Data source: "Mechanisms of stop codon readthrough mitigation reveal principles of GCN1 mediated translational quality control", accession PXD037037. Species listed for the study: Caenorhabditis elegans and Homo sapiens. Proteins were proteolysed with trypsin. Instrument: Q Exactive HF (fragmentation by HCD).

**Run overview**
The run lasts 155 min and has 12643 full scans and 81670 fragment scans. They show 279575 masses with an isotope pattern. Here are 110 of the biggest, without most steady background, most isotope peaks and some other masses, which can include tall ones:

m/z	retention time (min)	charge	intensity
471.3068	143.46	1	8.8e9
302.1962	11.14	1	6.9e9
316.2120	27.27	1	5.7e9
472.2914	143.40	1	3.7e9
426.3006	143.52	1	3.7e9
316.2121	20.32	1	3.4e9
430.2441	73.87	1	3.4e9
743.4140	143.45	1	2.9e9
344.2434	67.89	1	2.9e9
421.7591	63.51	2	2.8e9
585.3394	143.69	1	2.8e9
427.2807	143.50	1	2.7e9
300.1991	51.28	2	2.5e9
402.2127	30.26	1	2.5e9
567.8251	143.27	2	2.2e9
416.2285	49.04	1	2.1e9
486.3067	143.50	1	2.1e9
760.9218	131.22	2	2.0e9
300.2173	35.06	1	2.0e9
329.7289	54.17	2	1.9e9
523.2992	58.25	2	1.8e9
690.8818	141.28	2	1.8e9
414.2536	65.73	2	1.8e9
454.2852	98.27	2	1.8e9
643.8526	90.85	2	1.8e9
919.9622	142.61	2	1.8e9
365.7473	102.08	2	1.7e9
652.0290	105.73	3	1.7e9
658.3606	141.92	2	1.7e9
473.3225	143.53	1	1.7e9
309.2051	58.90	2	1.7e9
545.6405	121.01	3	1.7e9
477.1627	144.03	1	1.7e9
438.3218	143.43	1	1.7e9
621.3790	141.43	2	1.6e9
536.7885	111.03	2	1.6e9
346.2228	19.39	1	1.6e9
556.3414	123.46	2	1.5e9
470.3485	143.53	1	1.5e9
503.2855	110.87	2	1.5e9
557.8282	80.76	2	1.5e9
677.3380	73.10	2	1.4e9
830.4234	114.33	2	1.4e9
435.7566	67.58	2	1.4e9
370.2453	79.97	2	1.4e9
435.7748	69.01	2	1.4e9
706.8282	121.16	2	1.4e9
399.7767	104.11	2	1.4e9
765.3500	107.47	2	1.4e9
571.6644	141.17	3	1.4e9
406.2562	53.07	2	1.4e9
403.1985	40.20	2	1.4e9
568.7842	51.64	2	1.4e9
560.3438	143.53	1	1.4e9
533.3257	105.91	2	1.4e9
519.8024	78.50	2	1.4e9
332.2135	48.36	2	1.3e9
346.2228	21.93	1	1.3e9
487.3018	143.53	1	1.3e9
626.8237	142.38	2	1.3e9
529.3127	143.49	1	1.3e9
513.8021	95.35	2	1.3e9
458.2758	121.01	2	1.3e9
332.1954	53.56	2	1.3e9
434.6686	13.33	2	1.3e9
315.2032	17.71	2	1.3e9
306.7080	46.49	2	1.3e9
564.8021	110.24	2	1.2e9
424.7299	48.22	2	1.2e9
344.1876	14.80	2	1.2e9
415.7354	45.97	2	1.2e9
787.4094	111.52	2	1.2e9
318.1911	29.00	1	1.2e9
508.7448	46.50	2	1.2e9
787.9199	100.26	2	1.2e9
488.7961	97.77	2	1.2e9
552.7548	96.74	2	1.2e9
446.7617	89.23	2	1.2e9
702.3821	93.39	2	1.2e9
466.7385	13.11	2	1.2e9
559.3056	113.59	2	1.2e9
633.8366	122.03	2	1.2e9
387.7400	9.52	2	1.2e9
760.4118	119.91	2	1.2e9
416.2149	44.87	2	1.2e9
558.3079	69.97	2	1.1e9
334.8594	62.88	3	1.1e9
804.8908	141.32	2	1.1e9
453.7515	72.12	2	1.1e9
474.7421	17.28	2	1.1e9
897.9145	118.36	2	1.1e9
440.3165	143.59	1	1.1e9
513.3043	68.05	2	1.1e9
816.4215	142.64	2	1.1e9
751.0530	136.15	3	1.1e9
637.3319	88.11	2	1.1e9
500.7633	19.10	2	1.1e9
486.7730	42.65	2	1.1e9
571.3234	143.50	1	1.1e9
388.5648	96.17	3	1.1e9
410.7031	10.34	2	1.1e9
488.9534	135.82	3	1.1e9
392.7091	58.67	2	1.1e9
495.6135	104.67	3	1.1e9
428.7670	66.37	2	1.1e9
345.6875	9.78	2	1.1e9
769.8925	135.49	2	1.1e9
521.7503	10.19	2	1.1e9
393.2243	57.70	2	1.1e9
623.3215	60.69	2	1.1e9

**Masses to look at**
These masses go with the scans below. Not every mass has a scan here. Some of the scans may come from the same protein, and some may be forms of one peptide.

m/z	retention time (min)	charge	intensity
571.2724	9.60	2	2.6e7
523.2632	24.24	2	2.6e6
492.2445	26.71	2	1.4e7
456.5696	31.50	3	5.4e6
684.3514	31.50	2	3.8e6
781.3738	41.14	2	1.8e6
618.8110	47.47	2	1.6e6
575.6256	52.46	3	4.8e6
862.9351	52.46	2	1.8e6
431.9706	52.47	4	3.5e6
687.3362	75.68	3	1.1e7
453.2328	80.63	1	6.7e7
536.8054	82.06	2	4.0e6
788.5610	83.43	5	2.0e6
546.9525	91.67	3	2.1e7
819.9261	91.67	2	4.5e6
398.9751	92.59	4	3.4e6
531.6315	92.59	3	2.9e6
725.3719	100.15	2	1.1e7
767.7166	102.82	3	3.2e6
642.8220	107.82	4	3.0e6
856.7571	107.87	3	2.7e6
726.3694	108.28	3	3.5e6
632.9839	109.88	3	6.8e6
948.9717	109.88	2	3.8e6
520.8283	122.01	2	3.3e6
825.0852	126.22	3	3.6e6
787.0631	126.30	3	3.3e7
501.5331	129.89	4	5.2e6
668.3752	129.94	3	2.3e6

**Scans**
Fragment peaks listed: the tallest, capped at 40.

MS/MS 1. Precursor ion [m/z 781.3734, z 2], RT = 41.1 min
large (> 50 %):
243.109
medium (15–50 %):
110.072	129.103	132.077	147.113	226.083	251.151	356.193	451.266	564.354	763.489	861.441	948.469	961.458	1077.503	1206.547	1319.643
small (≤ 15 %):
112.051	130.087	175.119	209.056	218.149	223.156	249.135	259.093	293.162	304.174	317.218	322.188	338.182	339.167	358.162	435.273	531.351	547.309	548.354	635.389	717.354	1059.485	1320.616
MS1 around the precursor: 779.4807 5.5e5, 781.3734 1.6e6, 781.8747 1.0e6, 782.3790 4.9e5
Likeliest peptide: NQLEESGEQTEAVK
P(correct): 0.99
Source protein: MYOsin heavy chain structural genes (myo-5, Q21000)
Annotation: 147.113 is y1, 317.218 is y3, 547.309 is y5, 861.441 is y8, 948.469 is y9, 1077.503 is y10, 1206.547 is y11, 1319.643 is y12, 243.109 is b2, 356.193 is b3, 129.103 is y1-H2O, 130.087 is y1-NH3, 1059.485 is y10-H2O, 226.083 is b2-NH3, 338.182 is b3-H2O, 339.167 is b3-NH3, 259.093 is internal EE

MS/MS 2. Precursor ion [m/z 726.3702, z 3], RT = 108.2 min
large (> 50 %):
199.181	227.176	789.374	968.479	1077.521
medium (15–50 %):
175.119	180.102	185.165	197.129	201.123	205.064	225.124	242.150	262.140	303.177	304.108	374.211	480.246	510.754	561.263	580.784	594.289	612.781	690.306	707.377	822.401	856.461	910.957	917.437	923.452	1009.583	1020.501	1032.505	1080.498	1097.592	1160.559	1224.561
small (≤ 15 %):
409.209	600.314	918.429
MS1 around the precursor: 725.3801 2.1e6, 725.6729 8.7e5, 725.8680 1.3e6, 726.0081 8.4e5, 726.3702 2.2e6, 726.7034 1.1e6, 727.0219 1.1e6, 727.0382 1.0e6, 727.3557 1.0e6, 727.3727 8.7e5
Likeliest peptide: LQDTIRELQYQVEEEQR
P(correct): 0.99
Source protein: MYOsin heavy chain structural genes (myo-5, Q21000)
Annotation: 175.119 is y1, 303.177 is y2, 561.263 is y4, 690.306 is y5, 789.374 is y6, 917.437 is y7, 1080.498 is y8, 910.957 is y14^2, 968.479 is y15^2, 1032.505 is y16^2, 242.150 is b2, 856.461 is b7, 1097.592 is b9, 225.124 is b2-NH3

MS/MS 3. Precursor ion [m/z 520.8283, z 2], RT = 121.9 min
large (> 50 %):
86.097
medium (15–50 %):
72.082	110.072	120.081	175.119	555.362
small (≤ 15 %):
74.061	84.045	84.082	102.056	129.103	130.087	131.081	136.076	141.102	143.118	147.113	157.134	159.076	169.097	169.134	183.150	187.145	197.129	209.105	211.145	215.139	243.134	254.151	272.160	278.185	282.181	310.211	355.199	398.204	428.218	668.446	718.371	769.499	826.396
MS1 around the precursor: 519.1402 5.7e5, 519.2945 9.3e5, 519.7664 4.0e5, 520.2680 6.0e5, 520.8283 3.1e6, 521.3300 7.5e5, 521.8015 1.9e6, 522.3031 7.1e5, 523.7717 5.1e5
Likeliest peptide: GTLTLPAIVR
P(correct): 0.99
Source protein: SURF1-like protein (sft-1, Q9N5N8)
Annotation: 175.119 is y1, 555.362 is y5, 278.185 is y5^2, 668.446 is y6, 769.499 is y7, 159.076 is b2, 272.160 is b3, 254.151 is b3-H2O, 355.199 is b4-H2O, 131.081 is a2, 141.102 is internal PA-CO, 169.097 is internal PA, 183.150 is internal LP-CO, 187.145 is internal TL-CO, 197.129 is internal TL-H2O, 211.145 is internal LP, 215.139 is internal TL, 282.181 is internal LPA, 72.082 is imm. V, 74.061 is imm. T, 86.097 is imm. L/I

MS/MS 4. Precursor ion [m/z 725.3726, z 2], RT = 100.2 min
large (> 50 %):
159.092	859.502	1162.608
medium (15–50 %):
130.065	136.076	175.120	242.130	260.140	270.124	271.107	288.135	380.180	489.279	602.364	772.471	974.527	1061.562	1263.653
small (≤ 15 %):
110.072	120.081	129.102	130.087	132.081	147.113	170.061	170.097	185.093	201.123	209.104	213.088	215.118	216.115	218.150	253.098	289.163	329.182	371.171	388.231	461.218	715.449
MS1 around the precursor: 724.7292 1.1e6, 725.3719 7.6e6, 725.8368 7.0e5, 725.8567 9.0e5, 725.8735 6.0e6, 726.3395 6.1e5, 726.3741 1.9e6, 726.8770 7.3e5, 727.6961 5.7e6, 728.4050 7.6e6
Likeliest peptide: WTTSDSGLLTVNR
P(correct): 0.99
Source protein: BIG2 domain-containing protein (npp-12, P91495)
Annotation: 175.120 is y1, 289.163 is y2, 388.231 is y3, 489.279 is y4, 602.364 is y5, 715.449 is y6, 772.471 is y7, 859.502 is y8, 974.527 is y9, 1061.562 is y10, 1162.608 is y11, 1263.653 is y12, 288.135 is b2, 270.124 is b2-H2O, 371.171 is b3-H2O, 260.140 is a2, 201.123 is internal TV, 159.092 is imm. W

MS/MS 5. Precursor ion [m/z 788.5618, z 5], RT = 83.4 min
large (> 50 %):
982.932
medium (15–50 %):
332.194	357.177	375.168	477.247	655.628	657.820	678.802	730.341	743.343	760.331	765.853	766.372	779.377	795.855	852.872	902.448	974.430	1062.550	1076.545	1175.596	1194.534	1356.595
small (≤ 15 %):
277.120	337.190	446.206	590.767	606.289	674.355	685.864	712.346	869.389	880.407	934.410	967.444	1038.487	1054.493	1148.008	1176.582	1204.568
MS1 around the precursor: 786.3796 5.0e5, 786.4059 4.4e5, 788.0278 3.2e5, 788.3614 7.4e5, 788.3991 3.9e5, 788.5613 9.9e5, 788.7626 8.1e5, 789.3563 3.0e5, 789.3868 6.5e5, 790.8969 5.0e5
Likeliest peptide: SEFEGYRPNGGPPAAISNQPYNAYSNTSSHHETSNR at M+2
P(correct): 0.85
Source protein: SHSP domain-containing protein (hsp-25, Q17849)
Annotation: 477.247 is y4, 606.289 is y5, 743.343 is y6, 880.407 is y7, 967.444 is y8, 1054.493 is y9, 1356.595 is y12, 678.802 is y12^2, 760.331 is y13^2, 795.855 is y14^2, 852.872 is y15^2, 934.410 is y16^2, 982.932 is y17^2, 655.628 is y17^3, 869.389 is b7, 1194.534 is b11, 730.341 is b14^2, 765.853 is b15^2, 974.430 is y17-NH3^2, 277.120 is internal EF, 337.190 is internal PPAA, 375.168 is internal PYN, 446.206 is internal PYNA

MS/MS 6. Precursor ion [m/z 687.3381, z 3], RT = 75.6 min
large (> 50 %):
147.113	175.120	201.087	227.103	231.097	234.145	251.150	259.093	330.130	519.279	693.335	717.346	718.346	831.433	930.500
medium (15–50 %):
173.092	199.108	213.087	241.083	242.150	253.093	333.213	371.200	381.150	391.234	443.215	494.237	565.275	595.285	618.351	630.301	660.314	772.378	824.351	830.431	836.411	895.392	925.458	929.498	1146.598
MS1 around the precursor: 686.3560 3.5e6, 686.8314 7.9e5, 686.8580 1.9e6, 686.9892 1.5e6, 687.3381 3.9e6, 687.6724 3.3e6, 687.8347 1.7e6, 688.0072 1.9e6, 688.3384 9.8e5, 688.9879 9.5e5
Likeliest peptide: EELQQLHEQGSYVGEVSK
P(correct): 0.90
Source protein: 26S proteasome regulatory subunit 8 (rpt-6, Q9XTT9)
Annotation: 147.113 is y1, 234.145 is y2, 333.213 is y3, 519.279 is y5, 618.351 is y6, 925.458 is y9, 660.314 is y12^2, 259.093 is b2, 772.378 is y14-NH3^2, 836.411 is y15-NH3^2, 241.083 is b2-H2O, 231.097 is a2
Likely co-fragmented peptide: AEEIVISGNFHR, charge 2, m/z 686.36; its peaks: 175.120 is y1, 201.087 is b2, 330.130 is b3, 443.215 is b4, 717.346 is y6, 830.431 is y7, 929.498 is y8

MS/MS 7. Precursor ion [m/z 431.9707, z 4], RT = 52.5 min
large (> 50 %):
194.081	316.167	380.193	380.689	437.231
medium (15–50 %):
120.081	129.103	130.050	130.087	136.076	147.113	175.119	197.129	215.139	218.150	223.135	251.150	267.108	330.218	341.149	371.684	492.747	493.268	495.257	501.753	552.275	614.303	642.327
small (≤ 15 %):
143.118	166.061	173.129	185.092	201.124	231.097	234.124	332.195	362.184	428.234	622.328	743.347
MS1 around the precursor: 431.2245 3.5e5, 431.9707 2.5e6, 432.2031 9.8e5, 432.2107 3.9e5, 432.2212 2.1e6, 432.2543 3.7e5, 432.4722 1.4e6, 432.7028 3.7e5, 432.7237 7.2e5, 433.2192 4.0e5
Likeliest peptide: IHELETELEGENRR
P(correct): 0.99
Source protein: MYOsin heavy chain structural genes (myo-5, Q21000)
Annotation: 175.119 is y1, 223.135 is y3^2, 316.167 is y5^2, 380.689 is y6^2, 437.231 is y7^2, 501.753 is y8^2, 552.275 is y9^2, 251.150 is b2, 380.193 is b3, 362.184 is b6^2, 428.234 is y3-NH3, 614.303 is y5-NH3, 743.347 is y6-NH3, 371.684 is y6-H2O^2, 492.747 is y8-H2O^2, 231.097 is internal ET, 267.108 is internal HE

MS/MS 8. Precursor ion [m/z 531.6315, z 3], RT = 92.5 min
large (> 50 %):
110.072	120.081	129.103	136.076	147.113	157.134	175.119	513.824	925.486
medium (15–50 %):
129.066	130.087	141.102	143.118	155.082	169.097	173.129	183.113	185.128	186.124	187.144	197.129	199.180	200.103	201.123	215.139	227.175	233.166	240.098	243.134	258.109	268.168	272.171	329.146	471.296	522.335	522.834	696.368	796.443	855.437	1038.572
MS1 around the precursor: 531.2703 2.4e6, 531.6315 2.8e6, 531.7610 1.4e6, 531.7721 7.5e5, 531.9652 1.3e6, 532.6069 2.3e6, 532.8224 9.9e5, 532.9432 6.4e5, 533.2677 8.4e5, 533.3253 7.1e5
Likeliest peptide: IAQELIEELNRHK
P(correct): 0.90
Source protein: MYOsin heavy chain structural genes (myo-5, Q21000)
Annotation: 147.113 is y1, 796.443 is y6, 925.486 is y7, 1038.572 is y8, 185.128 is b2, 129.103 is y1-H2O, 130.087 is y1-NH3, 696.368 is y11-NH3^2, 157.134 is a2, 329.146 is internal AQE, 110.072 is imm. H

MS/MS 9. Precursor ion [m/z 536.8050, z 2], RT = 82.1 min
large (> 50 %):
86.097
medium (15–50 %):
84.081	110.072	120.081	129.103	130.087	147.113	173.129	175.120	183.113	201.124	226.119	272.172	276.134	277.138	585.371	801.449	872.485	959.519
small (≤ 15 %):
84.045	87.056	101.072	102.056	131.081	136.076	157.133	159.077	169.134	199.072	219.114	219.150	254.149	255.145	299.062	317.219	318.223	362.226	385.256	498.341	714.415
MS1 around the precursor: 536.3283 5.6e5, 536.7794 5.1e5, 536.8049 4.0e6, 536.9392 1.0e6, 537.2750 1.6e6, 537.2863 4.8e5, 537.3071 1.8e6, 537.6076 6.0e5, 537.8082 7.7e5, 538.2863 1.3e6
Likeliest peptide: LSASESILPR
P(correct): 0.99
Source protein: BIG2 domain-containing protein (npp-12, P91495)
Annotation: 175.120 is y1, 272.172 is y2, 385.256 is y3, 498.341 is y4, 585.371 is y5, 714.415 is y6, 872.485 is y8, 959.519 is y9, 201.124 is b2, 255.145 is y2-NH3, 183.113 is b2-H2O, 254.149 is b3-H2O, 173.129 is a2, 131.081 is internal SA-CO, 159.077 is internal SA, 84.045 is imm. E-H2O, 86.097 is imm. L/I, 102.056 is imm. E

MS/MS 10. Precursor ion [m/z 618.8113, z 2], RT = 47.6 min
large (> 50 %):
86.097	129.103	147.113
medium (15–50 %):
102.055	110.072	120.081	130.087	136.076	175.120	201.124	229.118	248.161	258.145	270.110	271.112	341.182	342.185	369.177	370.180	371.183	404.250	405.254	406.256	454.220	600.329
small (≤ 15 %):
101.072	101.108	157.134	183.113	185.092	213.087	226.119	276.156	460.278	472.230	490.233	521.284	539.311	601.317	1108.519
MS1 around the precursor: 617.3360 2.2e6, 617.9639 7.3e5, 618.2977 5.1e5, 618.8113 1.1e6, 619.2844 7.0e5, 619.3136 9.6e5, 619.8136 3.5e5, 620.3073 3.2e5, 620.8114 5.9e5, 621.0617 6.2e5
Likeliest peptide: KNEEFEALEK
P(correct): 0.90
Source protein: MYOsin heavy chain structural genes (myo-5, Q21000)
Annotation: 147.113 is y1, 276.156 is y2, 460.278 is y4, 1108.519 is y9, 129.103 is y1-H2O, 130.087 is y1-NH3, 258.145 is y2-H2O, 226.119 is b2-NH3, 472.230 is b8-H2O^2, 101.108 is a1, 86.097 is imm. L/I, 102.055 is imm. E, 120.081 is imm. F

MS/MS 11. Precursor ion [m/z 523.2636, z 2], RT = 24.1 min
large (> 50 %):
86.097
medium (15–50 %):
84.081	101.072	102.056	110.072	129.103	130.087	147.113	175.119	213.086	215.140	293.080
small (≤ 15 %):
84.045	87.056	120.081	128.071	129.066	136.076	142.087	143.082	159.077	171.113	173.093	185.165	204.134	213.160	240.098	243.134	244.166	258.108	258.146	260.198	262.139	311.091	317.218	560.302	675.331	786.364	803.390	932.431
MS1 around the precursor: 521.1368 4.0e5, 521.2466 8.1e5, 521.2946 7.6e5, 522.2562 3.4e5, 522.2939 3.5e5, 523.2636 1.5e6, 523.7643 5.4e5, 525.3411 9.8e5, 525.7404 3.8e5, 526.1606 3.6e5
Likeliest peptide: IEQDNEGLK
P(correct): 0.99
Source protein: MYOsin heavy chain structural genes (myo-5, Q21000)
Annotation: 147.113 is y1, 260.198 is y2, 317.218 is y3, 560.302 is y5, 675.331 is y6, 803.390 is y7, 932.431 is y8, 243.134 is b2, 129.103 is y1-H2O, 130.087 is y1-NH3, 786.364 is y7-NH3, 215.140 is a2, 171.113 is internal GL, 240.098 is internal EQ-H2O, 258.108 is internal EQ, 84.045 is imm. E-H2O, 84.081 is imm. K-NH3, 86.097 is imm. L/I, 87.056 is imm. N, 101.072 is imm. Q, 102.056 is imm. E

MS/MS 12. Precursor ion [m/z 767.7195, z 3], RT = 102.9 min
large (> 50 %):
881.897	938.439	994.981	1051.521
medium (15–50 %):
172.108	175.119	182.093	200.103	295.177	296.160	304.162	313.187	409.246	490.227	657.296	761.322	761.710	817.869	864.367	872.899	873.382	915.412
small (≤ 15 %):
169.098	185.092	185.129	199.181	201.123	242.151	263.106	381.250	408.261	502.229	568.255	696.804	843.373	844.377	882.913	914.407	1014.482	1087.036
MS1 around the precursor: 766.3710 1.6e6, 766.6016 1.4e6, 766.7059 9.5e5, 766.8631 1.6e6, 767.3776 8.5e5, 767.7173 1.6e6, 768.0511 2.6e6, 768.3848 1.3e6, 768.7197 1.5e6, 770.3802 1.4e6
Likeliest peptide: QALLIQLEQERDSSAEGEER
P(correct): 0.99
Source protein: MYOsin heavy chain structural genes (myo-5, Q21000)
Annotation: 175.119 is y1, 304.162 is y2, 490.227 is y4, 864.367 is y8, 568.255 is y10^2, 696.804 is y12^2, 761.322 is y13^2, 817.869 is y14^2, 881.897 is y15^2, 938.439 is y16^2, 994.981 is y17^2, 1051.521 is y18^2, 1087.036 is y19^2, 200.103 is b2, 313.187 is b3, 872.899 is y15-H2O^2, 873.382 is y15-NH3^2, 182.093 is b2-H2O, 295.177 is b3-H2O, 296.160 is b3-NH3, 408.261 is b4-H2O, 409.246 is b4-NH3, 172.108 is a2, 761.710 is p-H2O^3, 185.129 is internal AL, 242.151 is internal IQ

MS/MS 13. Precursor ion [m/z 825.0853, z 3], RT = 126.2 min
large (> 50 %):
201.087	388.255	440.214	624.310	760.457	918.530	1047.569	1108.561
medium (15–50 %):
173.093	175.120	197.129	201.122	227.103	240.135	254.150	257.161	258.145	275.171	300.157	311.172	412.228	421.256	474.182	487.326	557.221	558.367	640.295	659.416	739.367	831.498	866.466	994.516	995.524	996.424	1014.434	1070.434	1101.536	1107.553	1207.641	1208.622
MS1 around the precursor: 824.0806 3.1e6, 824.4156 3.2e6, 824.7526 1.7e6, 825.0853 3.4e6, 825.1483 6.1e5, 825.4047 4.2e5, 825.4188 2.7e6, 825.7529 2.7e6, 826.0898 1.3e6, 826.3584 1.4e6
Likeliest peptide: EAVPAAAEPSSSDTIESATTAVLQK
P(correct): 0.99
Source protein: Sjogren's syndrome/scleroderma autoantigen 1 (Autoantigen p27) (CELE_Y39A1A.3, G5EEN7)
Annotation: 275.171 is y2, 388.255 is y3, 487.326 is y4, 558.367 is y5, 659.416 is y6, 760.457 is y7, 831.498 is y8, 918.530 is y9, 1047.569 is y10, 201.087 is b2, 300.157 is b3, 739.367 is b8, 257.161 is y2-H2O, 258.145 is y2-NH3, 173.093 is a2, 197.129 is internal VP, 227.103 is internal EP, 240.135 is internal PAA, 311.172 is internal PAAA, 440.214 is internal PAAAE, 474.182 is internal PSSSD

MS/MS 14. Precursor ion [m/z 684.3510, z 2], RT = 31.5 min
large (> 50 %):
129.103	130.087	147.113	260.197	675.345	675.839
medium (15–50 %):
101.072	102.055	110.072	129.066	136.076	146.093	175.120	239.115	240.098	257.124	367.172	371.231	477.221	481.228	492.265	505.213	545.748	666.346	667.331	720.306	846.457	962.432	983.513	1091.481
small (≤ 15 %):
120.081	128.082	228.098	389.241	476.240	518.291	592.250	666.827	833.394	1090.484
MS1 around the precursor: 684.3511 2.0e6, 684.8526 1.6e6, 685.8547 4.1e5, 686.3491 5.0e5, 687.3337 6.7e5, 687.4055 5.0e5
Likeliest peptide: QQQHSQLEELK
P(correct): 0.99
Source protein: MYOsin heavy chain structural genes (myo-5, Q21000)
Annotation: 147.113 is y1, 260.197 is y2, 389.241 is y3, 518.291 is y4, 846.457 is y7, 983.513 is y8, 492.265 is y8^2, 257.124 is b2, 129.103 is y1-H2O, 130.087 is y1-NH3, 371.231 is y3-H2O, 239.115 is b2-H2O, 240.098 is b2-NH3, 367.172 is b3-H2O, 505.213 is b4-NH3, 592.250 is b5-NH3, 720.306 is b6-NH3, 833.394 is b7-NH3, 962.432 is b8-NH3, 481.228 is b8-H2O^2, 1090.484 is b9-H2O, 1091.481 is b9-NH3, 545.748 is b9-H2O^2, 101.072 is a1, 675.345 is p-H2O^2, 675.839 is p-NH3^2, 102.055 is imm. E, 110.072 is imm. H

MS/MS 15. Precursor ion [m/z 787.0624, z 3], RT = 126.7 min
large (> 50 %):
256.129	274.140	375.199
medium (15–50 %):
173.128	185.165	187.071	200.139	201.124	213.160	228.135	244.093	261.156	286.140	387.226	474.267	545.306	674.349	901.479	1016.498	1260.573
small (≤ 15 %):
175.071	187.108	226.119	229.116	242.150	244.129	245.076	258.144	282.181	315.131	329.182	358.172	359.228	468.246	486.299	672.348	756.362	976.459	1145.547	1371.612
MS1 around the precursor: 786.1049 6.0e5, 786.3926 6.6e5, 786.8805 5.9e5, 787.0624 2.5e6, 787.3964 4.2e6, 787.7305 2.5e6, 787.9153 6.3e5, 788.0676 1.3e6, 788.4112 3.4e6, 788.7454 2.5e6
Likeliest peptide: SSVIVGEVSLQDEDLNEAVNNK
P(correct): 0.99
Source protein: Sjogren's syndrome/scleroderma autoantigen 1 (Autoantigen p27) (CELE_Y39A1A.3, G5EEN7)
Annotation: 261.156 is y2, 375.199 is y3, 474.267 is y4, 545.306 is y5, 674.349 is y6, 901.479 is y8, 1016.498 is y9, 1145.547 is y10, 1260.573 is y11, 175.071 is b2, 274.140 is b3, 387.226 is b4, 486.299 is b5, 244.129 is y2-NH3, 358.172 is y3-NH3, 1371.612 is y12-NH3, 256.129 is b3-H2O, 359.228 is a4, 173.128 is internal SL-CO, 185.165 is internal VI-CO, 187.071 is internal GE, 187.108 is internal SV, 200.139 is internal LN-CO, 201.124 is internal SL, 213.160 is internal VI, 228.135 is internal LN, 242.150 is internal LQ, 244.093 is internal QD, 245.076 is internal DE, 286.140 is internal VGE, 315.131 is internal NEA, 329.182 is internal SLQ

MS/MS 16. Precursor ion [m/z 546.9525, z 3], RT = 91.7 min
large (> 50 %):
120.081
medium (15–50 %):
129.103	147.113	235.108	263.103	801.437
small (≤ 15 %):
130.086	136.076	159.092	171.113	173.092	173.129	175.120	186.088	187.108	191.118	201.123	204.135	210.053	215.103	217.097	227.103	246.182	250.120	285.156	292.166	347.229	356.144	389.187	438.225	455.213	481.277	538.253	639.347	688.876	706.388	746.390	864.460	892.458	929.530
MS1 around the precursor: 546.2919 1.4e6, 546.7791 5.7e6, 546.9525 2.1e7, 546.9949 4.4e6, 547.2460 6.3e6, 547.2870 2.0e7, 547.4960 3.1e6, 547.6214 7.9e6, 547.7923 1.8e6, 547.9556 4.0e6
Likeliest peptide: FDVANYKPEEVTVK
P(correct): 0.99
Source protein: SHSP domain-containing protein (hsp-25, Q17849)
Annotation: 147.113 is y1, 246.182 is y2, 347.229 is y3, 801.437 is y7, 929.530 is y8, 639.347 is y11^2, 688.876 is y12^2, 746.390 is y13^2, 263.103 is b2, 129.103 is y1-H2O, 130.086 is y1-NH3, 235.108 is a2, 171.113 is internal VA, 173.129 is internal VT-CO, 186.088 is internal AN, 187.108 is internal DV-CO, 201.123 is internal VT, 215.103 is internal DV, 227.103 is internal PE, 285.156 is internal VAN, 292.166 is internal YK, 356.144 is internal PEE, 455.213 is internal PEEV, 120.081 is imm. F, 136.076 is imm. Y

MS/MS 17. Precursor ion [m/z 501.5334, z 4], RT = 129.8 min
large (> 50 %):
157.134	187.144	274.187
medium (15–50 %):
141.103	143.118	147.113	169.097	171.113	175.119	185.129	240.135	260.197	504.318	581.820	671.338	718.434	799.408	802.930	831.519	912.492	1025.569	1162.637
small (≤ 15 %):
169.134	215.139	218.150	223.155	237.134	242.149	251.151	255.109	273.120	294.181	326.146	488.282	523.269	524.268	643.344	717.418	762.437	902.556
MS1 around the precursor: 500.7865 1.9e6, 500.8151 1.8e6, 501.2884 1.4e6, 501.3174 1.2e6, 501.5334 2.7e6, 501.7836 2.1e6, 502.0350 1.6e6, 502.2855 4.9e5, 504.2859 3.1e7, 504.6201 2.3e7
Likeliest peptide: ALTIGNTAVHLLSSHVDVR
P(correct): 0.99
Source protein: BIG2 domain-containing protein (npp-12, P91495)
Annotation: 175.119 is y1, 274.187 is y2, 488.282 is y4, 799.408 is y7, 912.492 is y8, 1025.569 is y9, 1162.637 is y10, 581.820 is y10^2, 802.930 is y15^2, 185.129 is b2, 157.134 is a2, 143.118 is internal IG-CO, 171.113 is internal IG, 187.144 is internal LT-CO, 215.139 is internal LT, 223.155 is internal HL-CO, 237.134 is internal VH, 251.151 is internal HL, 255.109 is internal GNT-H2O, 273.120 is internal GNT

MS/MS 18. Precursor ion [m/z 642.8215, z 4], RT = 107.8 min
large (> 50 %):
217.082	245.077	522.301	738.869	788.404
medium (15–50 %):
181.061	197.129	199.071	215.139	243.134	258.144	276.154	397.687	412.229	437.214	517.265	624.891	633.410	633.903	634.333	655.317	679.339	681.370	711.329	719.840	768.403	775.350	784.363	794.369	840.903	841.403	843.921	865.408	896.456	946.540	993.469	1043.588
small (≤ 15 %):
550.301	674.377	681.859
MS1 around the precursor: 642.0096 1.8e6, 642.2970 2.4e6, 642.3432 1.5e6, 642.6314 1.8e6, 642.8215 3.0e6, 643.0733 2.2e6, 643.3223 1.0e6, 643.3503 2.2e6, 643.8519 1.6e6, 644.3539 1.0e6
Likeliest peptide: LAHDLEDAQVDADRANSIASSLEK
P(correct): 0.90
Source protein: MYOsin heavy chain structural genes (myo-5, Q21000)
Annotation: 276.154 is y2, 634.333 is y6, 738.869 is y14^2, 788.404 is y15^2, 437.214 is b4, 550.301 is b5, 679.339 is b6, 794.369 is b7, 397.687 is b7^2, 865.408 is b8, 993.469 is b9, 258.144 is y2-H2O, 843.921 is y16-NH3^2, 522.301 is a5

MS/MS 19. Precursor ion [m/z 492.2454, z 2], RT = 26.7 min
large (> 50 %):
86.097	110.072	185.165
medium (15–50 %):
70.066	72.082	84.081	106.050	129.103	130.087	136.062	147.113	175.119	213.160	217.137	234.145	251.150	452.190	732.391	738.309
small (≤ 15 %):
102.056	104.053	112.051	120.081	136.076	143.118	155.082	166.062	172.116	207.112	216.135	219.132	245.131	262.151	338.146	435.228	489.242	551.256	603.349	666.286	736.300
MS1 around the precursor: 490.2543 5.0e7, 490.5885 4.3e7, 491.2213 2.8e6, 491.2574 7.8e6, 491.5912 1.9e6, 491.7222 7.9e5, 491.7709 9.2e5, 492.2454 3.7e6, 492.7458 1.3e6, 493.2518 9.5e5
Likeliest peptide: LVEAHNVDS
P(correct): 0.40
Close rivals: HIEQDDVK (prob. 0.10)
More than one sequence is compatible with the scan.
Source protein: Mitochondrial potassium channel ATP-binding subunit (haf-6, Q9BL17), if the peptide is right
Annotation under the best match: 106.050 is y1, 213.160 is b2, 185.165 is a2, 338.146 is internal EAH, 452.190 is internal EAHN, 72.082 is imm. V, 86.097 is imm. L/I, 102.056 is imm. E, 110.072 is imm. H

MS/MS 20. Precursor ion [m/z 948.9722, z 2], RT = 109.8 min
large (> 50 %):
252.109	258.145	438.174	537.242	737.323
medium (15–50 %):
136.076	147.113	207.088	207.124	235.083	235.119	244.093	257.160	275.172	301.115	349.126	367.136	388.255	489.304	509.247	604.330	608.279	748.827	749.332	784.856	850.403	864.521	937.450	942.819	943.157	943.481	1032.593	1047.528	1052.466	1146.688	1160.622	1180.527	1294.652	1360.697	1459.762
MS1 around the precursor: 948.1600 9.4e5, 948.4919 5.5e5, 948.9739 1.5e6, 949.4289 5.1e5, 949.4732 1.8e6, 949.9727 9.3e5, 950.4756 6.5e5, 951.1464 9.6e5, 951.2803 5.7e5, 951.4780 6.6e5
Likeliest peptide: HNDAVAELSDQLDTIQK
P(correct): 0.99
Source protein: MYOsin heavy chain structural genes (myo-5, Q21000)
Annotation: 147.113 is y1, 275.172 is y2, 388.255 is y3, 489.304 is y4, 604.330 is y5, 1047.528 is y9, 1160.622 is y10, 1360.697 is y12, 1459.762 is y13, 252.109 is b2, 367.136 is b3, 438.174 is b4, 537.242 is b5, 608.279 is b6, 737.323 is b7, 850.403 is b8, 1052.466 is b10, 1180.527 is b11, 257.160 is y2-H2O, 258.145 is y2-NH3, 943.481 is y8-NH3, 235.083 is b2-NH3, 349.126 is b3-H2O, 509.247 is a5, 244.093 is internal DQ, 301.115 is internal NDA

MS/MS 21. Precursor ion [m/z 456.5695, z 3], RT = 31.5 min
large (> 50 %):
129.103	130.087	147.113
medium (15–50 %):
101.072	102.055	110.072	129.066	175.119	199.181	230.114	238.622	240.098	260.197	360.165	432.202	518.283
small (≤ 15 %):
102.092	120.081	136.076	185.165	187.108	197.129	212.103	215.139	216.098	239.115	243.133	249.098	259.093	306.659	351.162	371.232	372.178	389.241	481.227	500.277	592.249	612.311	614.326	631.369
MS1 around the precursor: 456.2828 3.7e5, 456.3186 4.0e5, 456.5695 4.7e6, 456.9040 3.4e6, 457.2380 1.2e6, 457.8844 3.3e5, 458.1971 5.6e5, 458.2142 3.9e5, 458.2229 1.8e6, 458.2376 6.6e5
Same neutral mass as scan 14, at another charge and at about the same time. Shared peaks include scan 14's y1, y2, y3 and y4.
Likeliest peptide: QQQHSQLEELK
P(correct): 0.99
Source protein: MYOsin heavy chain structural genes (myo-5, Q21000)
Annotation: 147.113 is y1, 260.197 is y2, 389.241 is y3, 518.283 is y4, 631.369 is y5, 129.103 is y1-H2O, 130.087 is y1-NH3, 371.232 is y3-H2O, 500.277 is y4-H2O, 239.115 is b2-H2O, 240.098 is b2-NH3, 592.249 is b5-NH3, 360.165 is b6-H2O^2, 481.227 is b8-H2O^2, 101.072 is a1, 215.139 is internal LE-CO, 216.098 is internal SQ, 243.133 is internal LE, 259.093 is internal EE, 372.178 is internal LEE, 102.055 is imm. E, 110.072 is imm. H

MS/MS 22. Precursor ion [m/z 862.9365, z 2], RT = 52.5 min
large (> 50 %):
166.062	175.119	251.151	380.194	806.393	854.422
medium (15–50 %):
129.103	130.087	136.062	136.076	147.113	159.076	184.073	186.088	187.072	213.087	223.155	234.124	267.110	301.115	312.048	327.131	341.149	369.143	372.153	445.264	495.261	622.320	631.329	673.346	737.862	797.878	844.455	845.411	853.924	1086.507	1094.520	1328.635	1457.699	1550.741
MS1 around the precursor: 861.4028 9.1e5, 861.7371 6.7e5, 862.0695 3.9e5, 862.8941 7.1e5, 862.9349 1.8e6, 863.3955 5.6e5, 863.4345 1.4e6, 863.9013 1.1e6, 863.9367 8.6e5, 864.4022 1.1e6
Same neutral mass as scan 7, in a different charge state and at about the same time. Shared peaks include scan 7's b2, b3 and y1.
Likeliest peptide: IHELETELEGENRR
P(correct): 0.99
Source protein: MYOsin heavy chain structural genes (myo-5, Q21000)
Annotation: 175.119 is y1, 445.264 is y3, 631.329 is y5, 673.346 is y11^2, 737.862 is y12^2, 806.393 is y13^2, 251.151 is b2, 380.194 is b3, 622.320 is b5, 1550.741 is b13, 1328.635 is y11-NH3, 1457.699 is y12-NH3, 797.878 is y13-NH3^2, 223.155 is a2, 853.924 is p-H2O^2, 854.422 is p-NH3^2, 159.076 is internal EG-CO, 187.072 is internal EG, 267.110 is internal HE, 301.115 is internal GEN

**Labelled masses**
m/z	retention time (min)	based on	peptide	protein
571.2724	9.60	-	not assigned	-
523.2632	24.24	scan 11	IEQDNEGLK	myo-5
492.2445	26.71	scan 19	LVEAHNVDS (only a guess)	haf-6, if the peptide is right
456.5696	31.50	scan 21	QQQHSQLEELK	myo-5
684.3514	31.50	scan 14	QQQHSQLEELK	myo-5
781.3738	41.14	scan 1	NQLEESGEQTEAVK	myo-5
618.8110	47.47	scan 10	KNEEFEALEK	myo-5
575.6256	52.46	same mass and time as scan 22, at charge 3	IHELETELEGENRR	myo-5
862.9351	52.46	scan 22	IHELETELEGENRR	myo-5
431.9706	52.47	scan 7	IHELETELEGENRR	myo-5
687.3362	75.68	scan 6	EELQQLHEQGSYVGEVSK	rpt-6
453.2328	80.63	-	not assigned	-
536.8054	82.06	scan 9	LSASESILPR	npp-12
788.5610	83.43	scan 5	SEFEGYRPNGGPPAAISNQPYNAYSNTSSHHETSNR at M+2	hsp-25
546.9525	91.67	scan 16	FDVANYKPEEVTVK	hsp-25
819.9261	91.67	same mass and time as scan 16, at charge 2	FDVANYKPEEVTVK	hsp-25
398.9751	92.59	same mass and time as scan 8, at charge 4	IAQELIEELNRHK	myo-5
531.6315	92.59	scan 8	IAQELIEELNRHK	myo-5
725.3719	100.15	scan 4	WTTSDSGLLTVNR	npp-12
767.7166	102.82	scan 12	QALLIQLEQERDSSAEGEER	myo-5
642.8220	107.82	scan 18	LAHDLEDAQVDADRANSIASSLEK	myo-5
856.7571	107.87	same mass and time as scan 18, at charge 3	LAHDLEDAQVDADRANSIASSLEK	myo-5
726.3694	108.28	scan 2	LQDTIRELQYQVEEEQR	myo-5
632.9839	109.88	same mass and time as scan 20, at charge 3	HNDAVAELSDQLDTIQK	myo-5
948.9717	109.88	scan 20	HNDAVAELSDQLDTIQK	myo-5
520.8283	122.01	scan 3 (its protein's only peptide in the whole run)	GTLTLPAIVR	sft-1 (rests on one peptide)
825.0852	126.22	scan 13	EAVPAAAEPSSSDTIESATTAVLQK	Sjogren's syndrome/scleroderma autoantigen 1 (Autoantigen p27) (G5EEN7)
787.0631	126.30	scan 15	SSVIVGEVSLQDEDLNEAVNNK	Sjogren's syndrome/scleroderma autoantigen 1 (Autoantigen p27) (G5EEN7)
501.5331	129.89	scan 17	ALTIGNTAVHLLSSHVDVR	npp-12
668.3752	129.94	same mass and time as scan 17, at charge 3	ALTIGNTAVHLLSSHVDVR	npp-12

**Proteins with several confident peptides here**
- Scans 1, 2, 7, 8, 10, 11, 12, 14, 18, 20, 21 and 22: 10 peptides of MYOsin heavy chain structural genes (myo-5, Q21000). These scans cover residues 855-864, 895-914, 953-961, 1071-1083, 1206-1222, 1316-1326, 1431-1454, 1496-1509, 1656-1672 and 1829-1842 of its 1974 residues.
- Scans 4, 9 and 17: 3 peptides of BIG2 domain-containing protein (npp-12, P91495). These scans cover residues 297-315, 775-787 and 1385-1394 of its 1847 residues.
- Scans 5 and 16: 2 peptides of SHSP domain-containing protein (hsp-25, Q17849). These scans cover residues 57-92 and 143-156 of its 219 residues.
- Scans 13 and 15: 2 peptides of Sjogren's syndrome/scleroderma autoantigen 1 (Autoantigen p27) (CELE_Y39A1A.3, G5EEN7). These scans cover residues 103-124 and 151-175 of its 211 residues.